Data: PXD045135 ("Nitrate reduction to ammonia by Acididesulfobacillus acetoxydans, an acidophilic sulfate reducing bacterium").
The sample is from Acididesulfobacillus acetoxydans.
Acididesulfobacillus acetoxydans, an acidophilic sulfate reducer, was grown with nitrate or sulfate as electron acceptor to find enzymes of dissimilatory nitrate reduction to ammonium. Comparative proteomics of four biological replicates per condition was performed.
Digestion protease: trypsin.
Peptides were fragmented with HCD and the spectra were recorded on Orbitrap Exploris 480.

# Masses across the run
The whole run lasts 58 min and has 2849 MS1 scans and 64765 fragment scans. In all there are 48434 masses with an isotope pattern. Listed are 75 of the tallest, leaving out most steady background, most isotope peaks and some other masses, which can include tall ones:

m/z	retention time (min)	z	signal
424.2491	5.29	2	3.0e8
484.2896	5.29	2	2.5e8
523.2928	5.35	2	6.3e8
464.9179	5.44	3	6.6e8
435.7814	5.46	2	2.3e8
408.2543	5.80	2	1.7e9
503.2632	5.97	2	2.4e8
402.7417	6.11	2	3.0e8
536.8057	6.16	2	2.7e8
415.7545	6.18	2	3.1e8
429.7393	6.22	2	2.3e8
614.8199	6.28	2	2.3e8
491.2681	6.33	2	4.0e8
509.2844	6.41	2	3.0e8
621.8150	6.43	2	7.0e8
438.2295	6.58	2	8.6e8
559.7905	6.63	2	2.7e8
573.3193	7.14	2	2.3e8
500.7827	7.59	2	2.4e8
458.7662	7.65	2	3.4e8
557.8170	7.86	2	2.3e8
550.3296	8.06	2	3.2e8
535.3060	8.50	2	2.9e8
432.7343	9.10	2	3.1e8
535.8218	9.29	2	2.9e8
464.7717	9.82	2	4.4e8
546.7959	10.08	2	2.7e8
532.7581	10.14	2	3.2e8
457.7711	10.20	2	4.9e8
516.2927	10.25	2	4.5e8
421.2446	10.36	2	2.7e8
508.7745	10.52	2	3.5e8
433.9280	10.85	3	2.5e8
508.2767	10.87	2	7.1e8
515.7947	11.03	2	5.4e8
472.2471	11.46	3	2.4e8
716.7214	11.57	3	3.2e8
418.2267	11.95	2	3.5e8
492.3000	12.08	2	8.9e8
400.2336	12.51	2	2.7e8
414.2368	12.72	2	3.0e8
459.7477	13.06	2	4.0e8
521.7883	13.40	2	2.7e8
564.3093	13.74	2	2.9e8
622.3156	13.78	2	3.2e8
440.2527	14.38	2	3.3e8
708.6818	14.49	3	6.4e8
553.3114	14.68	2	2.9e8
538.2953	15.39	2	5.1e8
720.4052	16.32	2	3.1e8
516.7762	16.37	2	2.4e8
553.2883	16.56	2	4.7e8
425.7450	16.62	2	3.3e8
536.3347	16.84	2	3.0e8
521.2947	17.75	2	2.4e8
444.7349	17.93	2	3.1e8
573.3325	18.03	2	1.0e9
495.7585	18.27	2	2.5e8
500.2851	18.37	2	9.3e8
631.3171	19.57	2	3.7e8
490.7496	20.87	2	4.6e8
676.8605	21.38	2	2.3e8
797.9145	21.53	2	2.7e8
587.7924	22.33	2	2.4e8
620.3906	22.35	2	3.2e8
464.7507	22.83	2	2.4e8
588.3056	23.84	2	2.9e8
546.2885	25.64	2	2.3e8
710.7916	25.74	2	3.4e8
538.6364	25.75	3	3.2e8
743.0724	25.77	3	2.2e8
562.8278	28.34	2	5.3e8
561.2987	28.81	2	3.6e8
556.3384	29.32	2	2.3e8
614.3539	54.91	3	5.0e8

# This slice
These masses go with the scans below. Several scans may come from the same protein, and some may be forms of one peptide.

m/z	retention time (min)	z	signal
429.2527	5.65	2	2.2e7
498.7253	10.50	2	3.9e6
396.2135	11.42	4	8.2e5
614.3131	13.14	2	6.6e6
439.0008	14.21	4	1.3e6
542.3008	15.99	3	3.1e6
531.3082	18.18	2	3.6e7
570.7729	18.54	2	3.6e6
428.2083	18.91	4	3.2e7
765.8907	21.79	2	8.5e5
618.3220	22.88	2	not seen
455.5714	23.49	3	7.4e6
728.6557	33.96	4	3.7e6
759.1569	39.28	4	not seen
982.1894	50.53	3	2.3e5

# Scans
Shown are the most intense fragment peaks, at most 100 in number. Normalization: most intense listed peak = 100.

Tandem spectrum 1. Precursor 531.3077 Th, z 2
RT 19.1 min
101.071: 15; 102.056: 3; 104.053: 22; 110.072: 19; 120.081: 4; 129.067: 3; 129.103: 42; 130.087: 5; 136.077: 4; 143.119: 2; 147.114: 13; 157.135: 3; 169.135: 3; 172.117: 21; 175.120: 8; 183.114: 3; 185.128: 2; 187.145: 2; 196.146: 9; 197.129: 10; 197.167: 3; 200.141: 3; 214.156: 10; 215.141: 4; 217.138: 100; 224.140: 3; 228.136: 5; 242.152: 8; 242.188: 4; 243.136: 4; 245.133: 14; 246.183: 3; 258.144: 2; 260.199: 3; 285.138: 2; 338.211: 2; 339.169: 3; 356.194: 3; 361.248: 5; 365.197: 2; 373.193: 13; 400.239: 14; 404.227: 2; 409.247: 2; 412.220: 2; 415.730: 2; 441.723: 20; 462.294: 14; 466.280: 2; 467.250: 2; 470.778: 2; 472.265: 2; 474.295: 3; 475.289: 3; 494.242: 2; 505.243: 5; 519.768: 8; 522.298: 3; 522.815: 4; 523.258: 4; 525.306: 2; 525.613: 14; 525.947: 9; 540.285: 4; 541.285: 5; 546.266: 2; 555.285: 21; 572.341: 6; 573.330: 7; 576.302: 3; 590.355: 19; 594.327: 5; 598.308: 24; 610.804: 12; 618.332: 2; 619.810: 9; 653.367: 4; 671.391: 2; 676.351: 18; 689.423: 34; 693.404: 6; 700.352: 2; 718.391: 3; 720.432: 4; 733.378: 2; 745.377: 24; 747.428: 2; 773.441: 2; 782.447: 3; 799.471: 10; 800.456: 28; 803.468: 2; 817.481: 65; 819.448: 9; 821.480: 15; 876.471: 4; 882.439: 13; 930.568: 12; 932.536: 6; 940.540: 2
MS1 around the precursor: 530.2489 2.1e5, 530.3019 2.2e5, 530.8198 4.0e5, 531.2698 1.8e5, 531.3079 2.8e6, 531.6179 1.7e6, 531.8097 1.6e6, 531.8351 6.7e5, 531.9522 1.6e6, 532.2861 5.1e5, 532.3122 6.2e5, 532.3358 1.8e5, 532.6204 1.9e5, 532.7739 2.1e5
Fragment assignments:
mz,ion
147.114,y1
260.199,y2
361.248,y3
462.294,y4
590.355,y5
689.423,y6
817.481,y7
409.247,y7++
930.568,y8
245.133,b2
373.193,b3
472.265,b4
129.103,y1-H2O
130.087,y1-NH3
242.188,y2-H2O
572.341,y5-H2O
573.330,y5-NH3
799.471,y7-H2O
800.456,y7-NH3
400.239,y7-H2O++
217.138,a2
522.298,p-H2O++
187.145,internal TL-CO
197.129,internal TL-H2O
200.141,internal QV-CO
214.156,internal IQ-CO
215.141,internal TL
228.136,internal QV
242.152,internal IQ
356.194,internal QVQ
101.071,Imm-Q
104.053,Imm-M
Possible peptides: {"MIQVQTTLK": "99%"}

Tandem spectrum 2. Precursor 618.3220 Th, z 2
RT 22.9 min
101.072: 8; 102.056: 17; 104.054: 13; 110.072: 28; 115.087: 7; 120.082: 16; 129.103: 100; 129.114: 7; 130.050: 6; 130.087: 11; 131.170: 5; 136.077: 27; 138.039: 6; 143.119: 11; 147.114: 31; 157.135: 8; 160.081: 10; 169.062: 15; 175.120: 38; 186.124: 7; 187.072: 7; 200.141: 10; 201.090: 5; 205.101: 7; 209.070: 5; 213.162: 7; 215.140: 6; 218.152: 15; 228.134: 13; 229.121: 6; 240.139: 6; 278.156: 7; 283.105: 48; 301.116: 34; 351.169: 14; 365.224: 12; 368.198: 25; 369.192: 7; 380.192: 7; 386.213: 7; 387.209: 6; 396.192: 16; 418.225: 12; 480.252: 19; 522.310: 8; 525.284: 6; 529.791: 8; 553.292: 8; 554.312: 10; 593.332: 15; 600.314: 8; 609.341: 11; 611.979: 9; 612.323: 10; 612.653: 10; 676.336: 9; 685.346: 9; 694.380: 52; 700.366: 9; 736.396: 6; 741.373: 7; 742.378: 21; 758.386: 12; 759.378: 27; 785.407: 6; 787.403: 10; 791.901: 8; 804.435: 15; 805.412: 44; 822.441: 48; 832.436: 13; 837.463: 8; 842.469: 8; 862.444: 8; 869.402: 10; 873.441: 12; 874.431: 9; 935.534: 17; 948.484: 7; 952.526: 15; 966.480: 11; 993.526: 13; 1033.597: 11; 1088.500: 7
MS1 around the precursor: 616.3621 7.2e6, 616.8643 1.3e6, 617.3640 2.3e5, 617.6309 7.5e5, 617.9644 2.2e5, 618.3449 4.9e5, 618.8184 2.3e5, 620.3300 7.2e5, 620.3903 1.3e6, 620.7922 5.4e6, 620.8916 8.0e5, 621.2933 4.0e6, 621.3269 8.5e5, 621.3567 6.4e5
Fragment assignments:
mz,ion
147.114,y1
218.152,y2
365.224,y3
480.252,y4
593.332,y5
694.380,y6
822.441,y7
935.534,y8
525.284,y9++
187.072,b2
301.116,b3
129.103,y1-H2O
130.087,y1-NH3
200.141,y2-H2O
804.435,y7-H2O
805.412,y7-NH3
169.062,b2-H2O
283.105,b3-H2O
396.192,b4-H2O
102.056,a1
101.072,Imm-Q
120.082,Imm-F
Possible peptides: {"EGNIQTLDFAK": "99%"}

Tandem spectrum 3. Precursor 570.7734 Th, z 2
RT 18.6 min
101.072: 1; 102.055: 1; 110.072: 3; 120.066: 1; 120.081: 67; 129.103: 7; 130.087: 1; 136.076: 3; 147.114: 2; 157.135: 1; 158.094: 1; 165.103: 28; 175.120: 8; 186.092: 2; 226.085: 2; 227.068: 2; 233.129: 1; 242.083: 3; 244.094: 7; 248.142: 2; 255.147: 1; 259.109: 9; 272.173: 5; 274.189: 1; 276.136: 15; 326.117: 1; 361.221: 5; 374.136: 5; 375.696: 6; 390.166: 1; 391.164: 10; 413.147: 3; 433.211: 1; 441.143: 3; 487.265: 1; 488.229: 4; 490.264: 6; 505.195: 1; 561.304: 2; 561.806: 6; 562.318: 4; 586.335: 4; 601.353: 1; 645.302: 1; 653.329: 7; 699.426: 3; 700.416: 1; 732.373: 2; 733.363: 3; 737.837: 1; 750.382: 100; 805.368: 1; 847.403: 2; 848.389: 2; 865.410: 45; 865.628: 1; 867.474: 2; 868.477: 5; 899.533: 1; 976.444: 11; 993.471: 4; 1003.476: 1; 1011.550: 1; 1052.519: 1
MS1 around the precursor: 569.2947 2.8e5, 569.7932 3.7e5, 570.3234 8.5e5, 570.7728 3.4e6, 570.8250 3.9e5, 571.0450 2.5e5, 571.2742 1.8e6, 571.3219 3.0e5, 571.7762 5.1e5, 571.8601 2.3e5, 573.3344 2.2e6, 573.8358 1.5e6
Fragment assignments:
mz,ion
175.120,y1
274.189,y2
361.221,y3
490.264,y4
653.329,y5
750.382,y6
375.696,y6++
865.410,y7
433.211,y7++
993.471,y8
276.136,b2
391.164,b3
158.094,y1-NH3
732.373,y6-H2O
847.403,y7-H2O
848.389,y7-NH3
976.444,y8-NH3
488.229,y8-H2O++
259.109,b2-NH3
374.136,b3-NH3
248.142,a2
244.094,internal QD
390.166,internal PYE
505.195,internal DPYE
101.072,Imm-Q
102.055,Imm-E
120.081,Imm-F
136.076,Imm-Y
Possible peptides: {"FQDPYESVR": "99%"}

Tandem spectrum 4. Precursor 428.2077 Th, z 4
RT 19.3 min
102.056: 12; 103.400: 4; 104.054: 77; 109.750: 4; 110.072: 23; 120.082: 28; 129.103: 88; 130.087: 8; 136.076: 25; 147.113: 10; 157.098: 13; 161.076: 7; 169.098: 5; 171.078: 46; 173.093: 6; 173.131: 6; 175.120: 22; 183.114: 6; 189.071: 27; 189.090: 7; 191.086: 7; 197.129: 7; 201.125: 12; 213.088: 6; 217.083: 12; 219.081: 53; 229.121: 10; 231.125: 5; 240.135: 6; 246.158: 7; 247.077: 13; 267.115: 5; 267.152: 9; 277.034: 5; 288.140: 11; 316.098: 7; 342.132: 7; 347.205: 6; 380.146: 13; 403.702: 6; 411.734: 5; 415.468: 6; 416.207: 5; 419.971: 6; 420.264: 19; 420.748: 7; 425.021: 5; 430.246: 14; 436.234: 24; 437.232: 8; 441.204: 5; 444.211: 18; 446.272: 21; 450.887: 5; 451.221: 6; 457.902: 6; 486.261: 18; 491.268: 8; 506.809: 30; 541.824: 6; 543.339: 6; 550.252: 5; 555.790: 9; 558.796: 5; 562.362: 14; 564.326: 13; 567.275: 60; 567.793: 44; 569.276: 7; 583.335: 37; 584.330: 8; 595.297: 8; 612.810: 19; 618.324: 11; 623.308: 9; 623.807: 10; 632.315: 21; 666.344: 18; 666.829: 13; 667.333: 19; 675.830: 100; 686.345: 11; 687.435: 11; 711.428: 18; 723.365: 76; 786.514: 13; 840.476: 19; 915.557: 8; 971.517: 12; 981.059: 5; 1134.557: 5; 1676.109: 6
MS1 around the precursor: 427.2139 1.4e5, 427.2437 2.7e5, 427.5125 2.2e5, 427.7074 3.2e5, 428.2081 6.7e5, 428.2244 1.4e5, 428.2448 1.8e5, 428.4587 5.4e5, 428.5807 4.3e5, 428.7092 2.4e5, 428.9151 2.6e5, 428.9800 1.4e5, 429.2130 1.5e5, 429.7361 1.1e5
Fragment assignments:
mz,ion
175.120,y1
246.158,y2
446.272,y4
583.335,y5
711.428,y6
840.476,y7
420.748,y7++
971.517,y8
486.261,y8++
567.793,y9++
632.315,y10++
675.830,y11++
450.887,y11+++
229.121,b2
411.734,y7-H2O++
558.796,y9-H2O++
623.308,y10-H2O++
623.807,y10-NH3++
666.829,y11-H2O++
201.125,a2
380.146,internal SEY
102.056,Imm-E
104.054,Imm-M
110.072,Imm-H
136.076,Imm-Y
451.221,y11+++ 13C
667.333,y11-H2O++ 13C
Possible peptides: {"IDMSEYMEKHTVAR": "99%"}
Probable co-eluting peptide: MGVMFNR (2+), giving b2 189.071, b3 288.140, y3 436.234, y4 567.275, y5 666.344, y6 723.365

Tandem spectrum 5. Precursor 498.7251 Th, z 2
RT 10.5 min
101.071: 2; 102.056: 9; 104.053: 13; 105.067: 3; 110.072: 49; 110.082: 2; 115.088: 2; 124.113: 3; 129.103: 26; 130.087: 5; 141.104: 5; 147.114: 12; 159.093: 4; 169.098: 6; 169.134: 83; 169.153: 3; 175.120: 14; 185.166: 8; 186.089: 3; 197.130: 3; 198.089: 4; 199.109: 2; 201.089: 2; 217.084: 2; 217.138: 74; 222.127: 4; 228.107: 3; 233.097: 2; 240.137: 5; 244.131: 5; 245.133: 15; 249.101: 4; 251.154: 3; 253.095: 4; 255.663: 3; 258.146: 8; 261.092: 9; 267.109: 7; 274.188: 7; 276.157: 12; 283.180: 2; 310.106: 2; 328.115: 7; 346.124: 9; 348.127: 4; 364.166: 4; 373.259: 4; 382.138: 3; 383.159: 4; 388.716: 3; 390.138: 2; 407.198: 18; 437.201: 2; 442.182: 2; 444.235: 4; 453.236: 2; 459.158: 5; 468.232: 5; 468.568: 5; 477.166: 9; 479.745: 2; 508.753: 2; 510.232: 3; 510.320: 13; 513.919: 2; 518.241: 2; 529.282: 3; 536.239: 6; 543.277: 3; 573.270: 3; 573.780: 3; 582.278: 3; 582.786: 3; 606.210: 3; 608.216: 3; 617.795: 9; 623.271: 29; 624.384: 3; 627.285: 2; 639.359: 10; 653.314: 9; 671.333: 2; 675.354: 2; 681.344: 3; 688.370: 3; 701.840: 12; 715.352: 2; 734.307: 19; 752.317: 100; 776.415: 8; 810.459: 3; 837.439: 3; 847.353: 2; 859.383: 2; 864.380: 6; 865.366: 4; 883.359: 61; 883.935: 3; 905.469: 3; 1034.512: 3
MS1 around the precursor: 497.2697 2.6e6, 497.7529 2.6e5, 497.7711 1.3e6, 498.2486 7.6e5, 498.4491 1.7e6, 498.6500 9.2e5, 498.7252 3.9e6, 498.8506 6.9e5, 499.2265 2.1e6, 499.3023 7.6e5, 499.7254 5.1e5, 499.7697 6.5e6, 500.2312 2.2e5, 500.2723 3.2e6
Fragment assignments:
mz,ion
147.114,y1
276.157,y2
407.198,y3
536.239,y4
623.271,y5
752.317,y6
883.359,y7
442.182,y7++
245.133,b2
129.103,y1-H2O
130.087,y1-NH3
258.146,y2-H2O
734.307,y6-H2O
217.138,a2
217.084,internal ES
233.097,internal ME-CO
261.092,internal ME
328.115,internal ESE-H2O
346.124,internal ESE
390.138,internal EME
477.166,internal MESE
102.056,Imm-E
104.053,Imm-M
Possible peptides: {"LMESEMEK": "99%"}
Probable co-eluting peptide: VLKDHEPEHPAAEEEHEHVVR (5+), giving y1 175.120, y2 274.188, y3 373.259, y4 510.320, y5 639.359, y6 776.415, y7 905.469, y8 1034.512

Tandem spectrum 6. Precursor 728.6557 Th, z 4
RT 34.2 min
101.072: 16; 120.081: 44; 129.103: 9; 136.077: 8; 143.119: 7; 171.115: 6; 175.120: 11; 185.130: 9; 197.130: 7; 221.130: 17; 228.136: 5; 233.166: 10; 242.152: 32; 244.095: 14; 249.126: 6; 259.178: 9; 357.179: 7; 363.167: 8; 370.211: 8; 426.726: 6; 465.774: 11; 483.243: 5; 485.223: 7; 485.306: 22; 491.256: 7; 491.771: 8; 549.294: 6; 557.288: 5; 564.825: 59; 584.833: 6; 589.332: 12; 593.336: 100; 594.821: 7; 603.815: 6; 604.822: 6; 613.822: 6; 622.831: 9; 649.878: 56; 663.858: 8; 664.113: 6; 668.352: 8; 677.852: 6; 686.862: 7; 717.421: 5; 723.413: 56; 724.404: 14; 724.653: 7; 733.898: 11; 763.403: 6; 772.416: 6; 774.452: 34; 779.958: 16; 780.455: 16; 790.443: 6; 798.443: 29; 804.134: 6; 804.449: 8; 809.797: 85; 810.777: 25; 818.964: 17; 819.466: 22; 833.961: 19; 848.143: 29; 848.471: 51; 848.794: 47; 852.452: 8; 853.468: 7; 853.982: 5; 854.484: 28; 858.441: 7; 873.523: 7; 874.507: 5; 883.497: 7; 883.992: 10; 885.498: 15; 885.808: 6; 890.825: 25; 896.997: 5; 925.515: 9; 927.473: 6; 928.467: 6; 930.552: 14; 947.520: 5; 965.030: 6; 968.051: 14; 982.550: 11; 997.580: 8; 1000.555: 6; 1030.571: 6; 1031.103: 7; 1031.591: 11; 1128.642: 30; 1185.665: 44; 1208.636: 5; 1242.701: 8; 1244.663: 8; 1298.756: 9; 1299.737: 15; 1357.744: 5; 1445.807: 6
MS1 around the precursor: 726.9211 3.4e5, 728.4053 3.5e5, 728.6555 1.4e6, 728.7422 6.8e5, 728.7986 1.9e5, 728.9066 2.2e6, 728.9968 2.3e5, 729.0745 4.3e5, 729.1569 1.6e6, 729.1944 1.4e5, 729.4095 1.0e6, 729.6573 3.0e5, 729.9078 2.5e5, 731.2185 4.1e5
Fragment assignments:
mz,ion
175.120,y1
589.332,y5
717.421,y6
774.452,y7
873.523,y8
930.552,y9
465.774,y9++
1031.591,y10
1128.642,y11
564.825,y11++
1185.665,y12
593.336,y12++
1298.756,y13
649.878,y13++
1445.807,y14
723.413,y14++
779.958,y15++
896.997,y17++
925.515,y18++
1030.571,y20++
809.797,y23+++
848.143,y24+++
890.825,y25+++
947.520,y27+++
242.152,b3
370.211,b4
852.452,b8
426.726,b8++
603.815,b12++
733.898,b14++
584.833,y12-NH3++
594.821,b12-H2O++
668.352,b13-H2O++
101.072,a2
724.404,p-NH3++++
143.119,internal GL-CO
171.115,internal GL
185.130,internal LA
244.095,internal QD
357.179,internal LQD
120.081,Imm-F
724.653,p-NH3++++ 13C
780.455,y15++ 13C
848.471,y24+++ 13C
Possible peptides: {"AGLQDPNRPLGSFLFLGPTGVGKTELAR": "99%"}

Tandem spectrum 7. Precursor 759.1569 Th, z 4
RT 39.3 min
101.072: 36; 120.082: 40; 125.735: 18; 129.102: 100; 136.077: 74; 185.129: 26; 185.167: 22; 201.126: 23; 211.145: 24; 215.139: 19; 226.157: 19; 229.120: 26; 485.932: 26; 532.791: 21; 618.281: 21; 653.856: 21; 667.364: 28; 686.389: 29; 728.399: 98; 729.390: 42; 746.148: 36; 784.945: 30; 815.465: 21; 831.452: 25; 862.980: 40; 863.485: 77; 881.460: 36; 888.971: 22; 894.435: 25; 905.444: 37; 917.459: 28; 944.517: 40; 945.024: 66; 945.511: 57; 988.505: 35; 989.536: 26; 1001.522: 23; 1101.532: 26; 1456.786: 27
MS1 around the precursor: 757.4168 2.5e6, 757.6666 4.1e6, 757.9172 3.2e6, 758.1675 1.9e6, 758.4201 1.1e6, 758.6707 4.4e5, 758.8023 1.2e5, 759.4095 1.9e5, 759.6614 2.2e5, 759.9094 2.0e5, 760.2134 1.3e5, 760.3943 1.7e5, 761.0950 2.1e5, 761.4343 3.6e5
Fragment assignments:
mz,ion
618.281,y6
988.505,y9
728.399,y13++
485.932,y13+++
784.945,y14++
862.980,y16++
944.517,y17++
881.460,y24+++
229.120,b2
905.444,b8
201.126,a2
101.072,Imm-Q
136.077,Imm-Y
863.485,y16++ 13C
945.024,y17++ 13C
Possible peptides: {"LDYNKAAELQYGVIPKLEKELGEAEGR": "90%"}

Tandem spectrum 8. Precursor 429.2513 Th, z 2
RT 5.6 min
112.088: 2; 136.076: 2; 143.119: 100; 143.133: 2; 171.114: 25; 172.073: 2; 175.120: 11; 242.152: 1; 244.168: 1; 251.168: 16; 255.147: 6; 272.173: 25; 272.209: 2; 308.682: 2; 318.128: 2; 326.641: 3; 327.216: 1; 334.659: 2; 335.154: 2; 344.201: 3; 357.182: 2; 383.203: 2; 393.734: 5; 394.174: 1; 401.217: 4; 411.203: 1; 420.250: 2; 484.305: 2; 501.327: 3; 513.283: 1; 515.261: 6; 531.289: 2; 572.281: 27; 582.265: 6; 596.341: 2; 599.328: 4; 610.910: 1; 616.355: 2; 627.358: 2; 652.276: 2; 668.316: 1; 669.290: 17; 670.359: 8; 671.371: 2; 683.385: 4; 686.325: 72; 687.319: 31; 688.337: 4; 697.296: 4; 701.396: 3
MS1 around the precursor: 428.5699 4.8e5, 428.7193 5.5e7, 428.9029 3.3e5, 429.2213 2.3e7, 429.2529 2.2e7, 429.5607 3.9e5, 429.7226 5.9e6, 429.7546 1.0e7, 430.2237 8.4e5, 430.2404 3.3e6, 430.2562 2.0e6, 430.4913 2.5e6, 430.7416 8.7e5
Fragment assignments:
mz,ion
175.120,y1
501.327,y4
251.168,y4++
616.355,y5
308.682,y5++
344.201,y6++
393.734,y7++
171.114,b2
242.152,b3
357.182,b4
683.385,b7
484.305,y4-NH3
599.328,y5-NH3
670.359,y6-NH3
143.119,a2
420.250,p-H2O++
327.216,internal AVR
112.088,Imm-R-NH3
Possible peptides: {"AVADAVRR": "65%", "anything else": "35%"}
Probable co-eluting peptide: GINGNEPR (2+), giving y2 272.173, y3 401.217, y4 515.261, y5 572.281, y6 686.325

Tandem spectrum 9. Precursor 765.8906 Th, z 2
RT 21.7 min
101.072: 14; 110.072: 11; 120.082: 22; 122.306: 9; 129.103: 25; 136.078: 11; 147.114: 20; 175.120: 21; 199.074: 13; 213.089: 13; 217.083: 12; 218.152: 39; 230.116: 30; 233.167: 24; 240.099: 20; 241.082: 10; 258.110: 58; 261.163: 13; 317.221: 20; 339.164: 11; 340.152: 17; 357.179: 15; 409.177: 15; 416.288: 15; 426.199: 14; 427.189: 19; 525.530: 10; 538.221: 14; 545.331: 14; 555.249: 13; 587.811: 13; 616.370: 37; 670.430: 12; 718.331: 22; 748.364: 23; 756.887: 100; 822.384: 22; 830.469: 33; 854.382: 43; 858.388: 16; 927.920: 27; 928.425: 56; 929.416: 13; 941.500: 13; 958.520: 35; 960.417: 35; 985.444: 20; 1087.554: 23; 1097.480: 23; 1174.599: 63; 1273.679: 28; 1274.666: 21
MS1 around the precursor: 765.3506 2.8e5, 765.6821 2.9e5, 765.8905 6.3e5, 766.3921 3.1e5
Fragment assignments:
mz,ion
147.114,y1
218.152,y2
317.221,y3
416.288,y4
545.331,y5
616.370,y6
830.469,y8
958.520,y9
1087.554,y10
1174.599,y11
587.811,y11++
1273.679,y12
258.110,b2
357.179,b3
129.103,y1-H2O
941.500,y9-NH3
240.099,b2-H2O
241.082,b2-NH3
339.164,b3-H2O
340.152,b3-NH3
426.199,b4-H2O
427.189,b4-NH3
555.249,b5-H2O
1097.480,b10-H2O
101.072,a1
230.116,a2
756.887,p-H2O++
199.074,internal SE-H2O
217.083,internal SE
Possible peptides: {"QEVSEQDVAEVVAK": "99%"}

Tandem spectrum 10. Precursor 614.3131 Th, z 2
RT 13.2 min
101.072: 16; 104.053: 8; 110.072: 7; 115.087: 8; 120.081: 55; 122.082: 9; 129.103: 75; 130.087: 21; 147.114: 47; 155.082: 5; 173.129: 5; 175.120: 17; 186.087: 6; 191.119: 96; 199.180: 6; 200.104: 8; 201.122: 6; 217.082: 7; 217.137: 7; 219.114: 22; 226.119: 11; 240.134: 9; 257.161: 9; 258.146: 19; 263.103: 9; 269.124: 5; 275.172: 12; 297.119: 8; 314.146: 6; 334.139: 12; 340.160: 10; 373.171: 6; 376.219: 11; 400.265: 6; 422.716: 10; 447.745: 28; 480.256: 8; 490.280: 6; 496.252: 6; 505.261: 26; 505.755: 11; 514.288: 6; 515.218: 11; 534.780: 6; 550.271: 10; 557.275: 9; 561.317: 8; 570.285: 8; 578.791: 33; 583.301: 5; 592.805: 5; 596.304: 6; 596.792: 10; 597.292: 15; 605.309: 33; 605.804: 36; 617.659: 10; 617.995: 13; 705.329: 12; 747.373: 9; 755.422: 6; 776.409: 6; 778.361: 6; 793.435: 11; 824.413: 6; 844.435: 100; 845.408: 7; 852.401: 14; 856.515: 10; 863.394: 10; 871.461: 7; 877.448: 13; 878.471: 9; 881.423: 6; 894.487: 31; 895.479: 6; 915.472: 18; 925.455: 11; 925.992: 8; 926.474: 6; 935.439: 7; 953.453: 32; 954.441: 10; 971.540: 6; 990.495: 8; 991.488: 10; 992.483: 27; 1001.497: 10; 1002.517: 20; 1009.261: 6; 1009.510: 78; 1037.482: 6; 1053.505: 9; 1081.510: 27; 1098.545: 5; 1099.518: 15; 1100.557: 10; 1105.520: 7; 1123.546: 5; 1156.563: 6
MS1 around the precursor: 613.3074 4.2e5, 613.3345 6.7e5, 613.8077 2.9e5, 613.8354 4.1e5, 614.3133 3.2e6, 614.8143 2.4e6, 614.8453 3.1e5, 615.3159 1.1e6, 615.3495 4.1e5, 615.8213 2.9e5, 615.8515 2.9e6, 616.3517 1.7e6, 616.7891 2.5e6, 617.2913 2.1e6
Fragment assignments:
mz,ion
147.114,y1
275.172,y2
376.219,y3
793.435,y6
894.487,y7
447.745,y7++
1009.510,y8
505.261,y8++
1156.563,y9
578.791,y9++
219.114,b2
334.139,b3
705.329,b6
852.401,b7
953.453,b8
1081.510,b9
129.103,y1-H2O
130.087,y1-NH3
257.161,y2-H2O
258.146,y2-NH3
776.409,y6-NH3
877.448,y7-NH3
991.488,y8-H2O
992.483,y8-NH3
496.252,y8-H2O++
570.285,y9-NH3++
935.439,b8-H2O
191.119,a2
824.413,a7
925.455,a8
605.309,p-H2O++
605.804,p-NH3++
217.082,internal DT
263.103,internal FD
101.072,Imm-Q
120.081,Imm-F
Possible peptides: {"AFDTNRFTQK": "99%"}

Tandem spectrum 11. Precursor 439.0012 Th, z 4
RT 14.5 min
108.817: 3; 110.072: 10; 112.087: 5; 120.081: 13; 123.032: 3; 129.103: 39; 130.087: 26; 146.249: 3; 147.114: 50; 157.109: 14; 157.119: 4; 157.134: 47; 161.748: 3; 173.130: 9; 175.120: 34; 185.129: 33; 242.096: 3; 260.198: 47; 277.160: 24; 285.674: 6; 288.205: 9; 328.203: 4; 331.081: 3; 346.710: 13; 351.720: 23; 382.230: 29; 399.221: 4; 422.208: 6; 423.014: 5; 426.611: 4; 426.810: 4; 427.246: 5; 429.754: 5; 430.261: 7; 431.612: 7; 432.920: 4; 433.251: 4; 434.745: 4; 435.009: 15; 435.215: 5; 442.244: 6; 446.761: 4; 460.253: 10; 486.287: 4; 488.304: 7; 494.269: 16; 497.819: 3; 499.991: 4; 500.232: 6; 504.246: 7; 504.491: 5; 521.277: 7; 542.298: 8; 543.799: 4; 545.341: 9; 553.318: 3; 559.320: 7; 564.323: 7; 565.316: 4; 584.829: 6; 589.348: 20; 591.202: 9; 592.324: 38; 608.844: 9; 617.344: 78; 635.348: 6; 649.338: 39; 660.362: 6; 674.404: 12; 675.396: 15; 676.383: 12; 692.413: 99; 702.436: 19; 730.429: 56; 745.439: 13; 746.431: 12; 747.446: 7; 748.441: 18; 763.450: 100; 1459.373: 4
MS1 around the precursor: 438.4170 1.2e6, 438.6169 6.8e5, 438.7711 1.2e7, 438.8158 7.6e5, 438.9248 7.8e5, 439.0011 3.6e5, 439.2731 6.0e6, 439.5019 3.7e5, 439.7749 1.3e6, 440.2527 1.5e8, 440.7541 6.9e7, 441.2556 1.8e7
Fragment assignments:
mz,ion
175.120,y1
288.205,y2
494.269,y8++
543.799,y9++
592.324,y10++
542.298,y14+++
285.674,b5++
157.109,y1-H2O
553.318,b5-NH3
277.160,b5-NH3++
748.441,b7-H2O
660.362,b12-NH3++
434.745,p-NH3++++
112.087,Imm-R-NH3
Possible peptides: {"KGRLDPVIGRDEEIR": "90%"}
Probable co-eluting peptide: LAFRELK (2+), giving y1 147.114, b2 185.129, y2 260.198, y4 545.341, b5 617.344, y5 692.413, b6 730.429, y6 763.450

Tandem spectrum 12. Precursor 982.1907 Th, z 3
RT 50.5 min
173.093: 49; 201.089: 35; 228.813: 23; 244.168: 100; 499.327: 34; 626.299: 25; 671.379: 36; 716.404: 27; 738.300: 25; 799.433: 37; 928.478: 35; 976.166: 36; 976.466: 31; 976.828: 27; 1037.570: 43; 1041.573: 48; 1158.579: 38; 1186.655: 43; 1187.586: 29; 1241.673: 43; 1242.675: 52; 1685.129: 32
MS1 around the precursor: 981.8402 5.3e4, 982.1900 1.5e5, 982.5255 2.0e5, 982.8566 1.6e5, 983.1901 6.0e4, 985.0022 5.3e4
Fragment assignments:
mz,ion
244.168,y2
499.327,y5
671.379,y7
799.433,y8
928.478,y9
1041.573,y10
1241.673,y12
1186.655,y22++
201.089,b2
173.093,a2
976.166,p-H2O+++
1242.675,y12 13C
Possible peptides: {"AESNGNSLVEPEHLLLSLLEQGDGVVPK": "90%"}

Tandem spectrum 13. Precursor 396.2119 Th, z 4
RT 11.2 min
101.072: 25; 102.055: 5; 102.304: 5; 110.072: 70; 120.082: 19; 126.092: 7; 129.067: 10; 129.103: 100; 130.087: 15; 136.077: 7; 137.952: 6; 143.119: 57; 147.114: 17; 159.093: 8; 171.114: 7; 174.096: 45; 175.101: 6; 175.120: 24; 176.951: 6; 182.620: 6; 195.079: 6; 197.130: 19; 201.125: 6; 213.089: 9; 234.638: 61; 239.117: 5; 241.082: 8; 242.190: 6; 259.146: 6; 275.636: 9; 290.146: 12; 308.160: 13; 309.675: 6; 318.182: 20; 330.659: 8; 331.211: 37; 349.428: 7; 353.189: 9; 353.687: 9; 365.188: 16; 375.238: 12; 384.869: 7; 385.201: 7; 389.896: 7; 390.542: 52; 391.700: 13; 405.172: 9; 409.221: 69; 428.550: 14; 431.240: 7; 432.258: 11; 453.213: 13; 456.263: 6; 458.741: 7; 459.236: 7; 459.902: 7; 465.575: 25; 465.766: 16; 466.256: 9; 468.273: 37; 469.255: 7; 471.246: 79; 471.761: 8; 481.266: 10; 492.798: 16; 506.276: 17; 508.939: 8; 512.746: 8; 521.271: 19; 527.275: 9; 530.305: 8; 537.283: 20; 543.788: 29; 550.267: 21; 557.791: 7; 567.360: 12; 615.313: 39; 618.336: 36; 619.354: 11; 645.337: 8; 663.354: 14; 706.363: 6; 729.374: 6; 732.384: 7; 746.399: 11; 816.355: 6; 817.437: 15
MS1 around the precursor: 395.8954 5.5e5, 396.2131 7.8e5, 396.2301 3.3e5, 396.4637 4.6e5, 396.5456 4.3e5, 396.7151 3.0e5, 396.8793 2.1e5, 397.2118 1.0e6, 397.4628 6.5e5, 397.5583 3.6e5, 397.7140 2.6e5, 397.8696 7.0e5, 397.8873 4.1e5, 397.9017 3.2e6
Fragment assignments:
mz,ion
175.120,y1
331.211,y3
468.273,y4
234.638,y4++
706.363,y6
353.687,y6++
428.550,y10+++
471.246,y11+++
508.939,y12+++
171.114,b2
557.791,b9++
143.119,a2
550.267,internal RYET
102.055,Imm-E
110.072,Imm-H
136.077,Imm-Y
Possible peptides: {"GLKERYETHHGVR": "95%"}

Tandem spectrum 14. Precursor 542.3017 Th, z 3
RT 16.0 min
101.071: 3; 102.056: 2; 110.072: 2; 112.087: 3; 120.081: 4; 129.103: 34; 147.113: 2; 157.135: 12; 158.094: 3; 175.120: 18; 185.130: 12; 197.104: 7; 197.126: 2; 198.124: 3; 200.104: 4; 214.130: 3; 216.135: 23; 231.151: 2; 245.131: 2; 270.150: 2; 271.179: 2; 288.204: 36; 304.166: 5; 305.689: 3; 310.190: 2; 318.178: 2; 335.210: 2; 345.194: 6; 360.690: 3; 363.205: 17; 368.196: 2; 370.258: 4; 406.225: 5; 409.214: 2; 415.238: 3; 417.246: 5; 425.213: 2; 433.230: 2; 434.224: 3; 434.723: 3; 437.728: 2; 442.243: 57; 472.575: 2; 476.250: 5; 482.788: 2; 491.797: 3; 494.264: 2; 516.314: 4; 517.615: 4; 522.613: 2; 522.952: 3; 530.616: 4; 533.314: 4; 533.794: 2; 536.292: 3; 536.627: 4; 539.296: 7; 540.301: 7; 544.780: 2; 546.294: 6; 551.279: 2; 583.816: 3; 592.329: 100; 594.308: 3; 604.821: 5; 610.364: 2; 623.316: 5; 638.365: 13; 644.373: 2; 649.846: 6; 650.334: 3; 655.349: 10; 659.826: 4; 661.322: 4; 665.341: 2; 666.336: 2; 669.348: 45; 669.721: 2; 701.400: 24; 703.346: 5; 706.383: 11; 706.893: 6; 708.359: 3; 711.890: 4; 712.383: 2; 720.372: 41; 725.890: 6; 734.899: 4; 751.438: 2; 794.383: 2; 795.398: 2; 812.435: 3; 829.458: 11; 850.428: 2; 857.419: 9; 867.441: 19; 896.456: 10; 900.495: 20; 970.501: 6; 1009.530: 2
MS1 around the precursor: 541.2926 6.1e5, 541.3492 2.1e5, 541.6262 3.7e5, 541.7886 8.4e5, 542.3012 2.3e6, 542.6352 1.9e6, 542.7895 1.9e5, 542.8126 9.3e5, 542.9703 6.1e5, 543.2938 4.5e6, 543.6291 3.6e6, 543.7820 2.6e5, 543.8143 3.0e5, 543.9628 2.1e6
Against scan 11, this peptide measures about 128.09 Da lighter. The peaks in common include scan 11's y1, y2, y8++ and y10++.
Fragment assignments:
mz,ion
175.120,y1
288.204,y2
417.246,y3
546.294,y4
661.322,y5
409.214,y6++
437.728,y7++
494.264,y8++
592.329,y10++
649.846,y11++
706.383,y12++
214.130,b2
442.243,b4
539.296,b5
270.150,b5++
638.365,b6
751.438,b7
482.788,b9++
540.301,b10++
604.821,b11++
669.348,b12++
725.890,b13++
158.094,y1-NH3
271.179,y2-NH3
857.419,y7-NH3
970.501,y8-NH3
583.816,y10-NH3++
197.104,b2-NH3
310.190,b3-NH3
425.213,b4-NH3
536.292,p-H2O+++
536.627,p-NH3+++
102.056,Imm-E
112.087,Imm-R-NH3
Possible peptides: {"GRLDPVIGRDEEIR": "99%"}
Probable co-eluting peptide: ALAQGQVELR (2+), giving b2 185.130, y4 516.314, y5 644.373, y6 701.400, y7 829.458, y8 900.495

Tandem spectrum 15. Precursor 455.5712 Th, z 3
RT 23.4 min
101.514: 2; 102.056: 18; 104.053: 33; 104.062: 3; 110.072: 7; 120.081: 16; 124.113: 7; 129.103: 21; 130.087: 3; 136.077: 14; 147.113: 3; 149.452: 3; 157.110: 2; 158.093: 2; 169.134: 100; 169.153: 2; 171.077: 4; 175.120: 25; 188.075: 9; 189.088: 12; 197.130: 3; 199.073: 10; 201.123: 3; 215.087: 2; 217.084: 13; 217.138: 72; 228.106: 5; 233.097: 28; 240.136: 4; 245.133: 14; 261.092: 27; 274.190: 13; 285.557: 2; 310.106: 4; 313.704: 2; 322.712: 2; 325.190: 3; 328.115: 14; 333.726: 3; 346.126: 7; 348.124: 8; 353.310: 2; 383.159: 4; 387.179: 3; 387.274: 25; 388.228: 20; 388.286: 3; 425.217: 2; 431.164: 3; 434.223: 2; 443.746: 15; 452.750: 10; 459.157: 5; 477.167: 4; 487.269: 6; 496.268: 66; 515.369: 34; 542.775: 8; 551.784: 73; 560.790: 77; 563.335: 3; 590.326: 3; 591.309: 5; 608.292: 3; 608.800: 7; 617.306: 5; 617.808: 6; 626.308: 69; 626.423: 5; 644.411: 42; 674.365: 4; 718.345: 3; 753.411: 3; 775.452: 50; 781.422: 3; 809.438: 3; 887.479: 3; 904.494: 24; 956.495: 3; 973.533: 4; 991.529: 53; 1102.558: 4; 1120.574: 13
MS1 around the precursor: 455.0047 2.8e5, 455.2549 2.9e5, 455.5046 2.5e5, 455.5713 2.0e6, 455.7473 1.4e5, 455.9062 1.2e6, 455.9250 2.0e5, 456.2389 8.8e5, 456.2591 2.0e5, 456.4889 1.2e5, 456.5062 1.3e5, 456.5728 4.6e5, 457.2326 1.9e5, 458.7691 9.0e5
Relative to scan 5, this peptide measures about 368.26 Da heavier. Recurring here: scan 5's b2. Shifted by that mass: that scan's y1 to 515.369 (y4 here), y2 to 644.411 (y5 here), y3 to 775.452 (y6 here), y4 to 904.494 (y7 here), y5 to 991.529 (y8 here).
Fragment assignments:
mz,ion
175.120,y1
274.190,y2
387.274,y3
515.369,y4
644.411,y5
322.712,y5++
775.452,y6
388.228,y6++
904.494,y7
452.750,y7++
991.529,y8
496.268,y8++
1120.574,y9
560.790,y9++
626.308,y10++
245.133,b2
157.110,y1-H2O
158.093,y1-NH3
313.704,y5-H2O++
887.479,y7-NH3
443.746,y7-H2O++
487.269,y8-H2O++
1102.558,y9-H2O
551.784,y9-H2O++
617.306,y10-H2O++
217.138,a2
189.088,internal ES-CO
199.073,internal ES-H2O
217.084,internal ES
233.097,internal ME-CO
261.092,internal ME
328.115,internal ESE-H2O
346.126,internal ESE
348.124,internal MES
477.167,internal MESE
102.056,Imm-E
104.053,Imm-M
617.808,y10-H2O++ 13C
Possible peptides: {"LMESEMEKLVR": "99%"}

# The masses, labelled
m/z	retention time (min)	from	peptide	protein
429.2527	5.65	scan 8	AVADAVRR (uncertain)	clpB, if the peptide is right
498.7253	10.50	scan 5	LMESEMEK	clpB
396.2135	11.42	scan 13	GLKERYETHHGVR	clpB
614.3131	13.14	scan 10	AFDTNRFTQK	clpB
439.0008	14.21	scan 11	KGRLDPVIGRDEEIR	clpB
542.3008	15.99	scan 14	GRLDPVIGRDEEIR	clpB
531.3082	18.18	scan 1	MIQVQTTLK	rplN
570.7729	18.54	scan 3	FQDPYESVR	DUF362 domain-containing protein (A0A8S0WFN9)
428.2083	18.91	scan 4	IDMSEYMEKHTVAR	clpB
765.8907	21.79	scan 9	QEVSEQDVAEVVAK	clpB
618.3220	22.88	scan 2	EGNIQTLDFAK	GDSL-like Lipase/Acylhydrolase family (A0A8S0VYL0)
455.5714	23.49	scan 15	LMESEMEKLVR	clpB
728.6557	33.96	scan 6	AGLQDPNRPLGSFLFLGPTGVGKTELAR	clpB
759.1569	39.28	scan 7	LDYNKAAELQYGVIPKLEKELGEAEGR	clpB
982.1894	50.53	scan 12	AESNGNSLVEPEHLLLSLLEQGDGVVPK	clpB

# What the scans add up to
- Scans 4, 5, 6, 7, 9, 10, 11, 12, 13, 14 and 15: 11 peptides of Chaperone protein ClpB (clpB, A0A8S0WGE1). These scans cover residues 2-11, 23-50, 177-191, 354-366, 495-521, 532-545, 554-564, 592-619 and 635-648 of its 865 residues. Scan 8 may belong here too.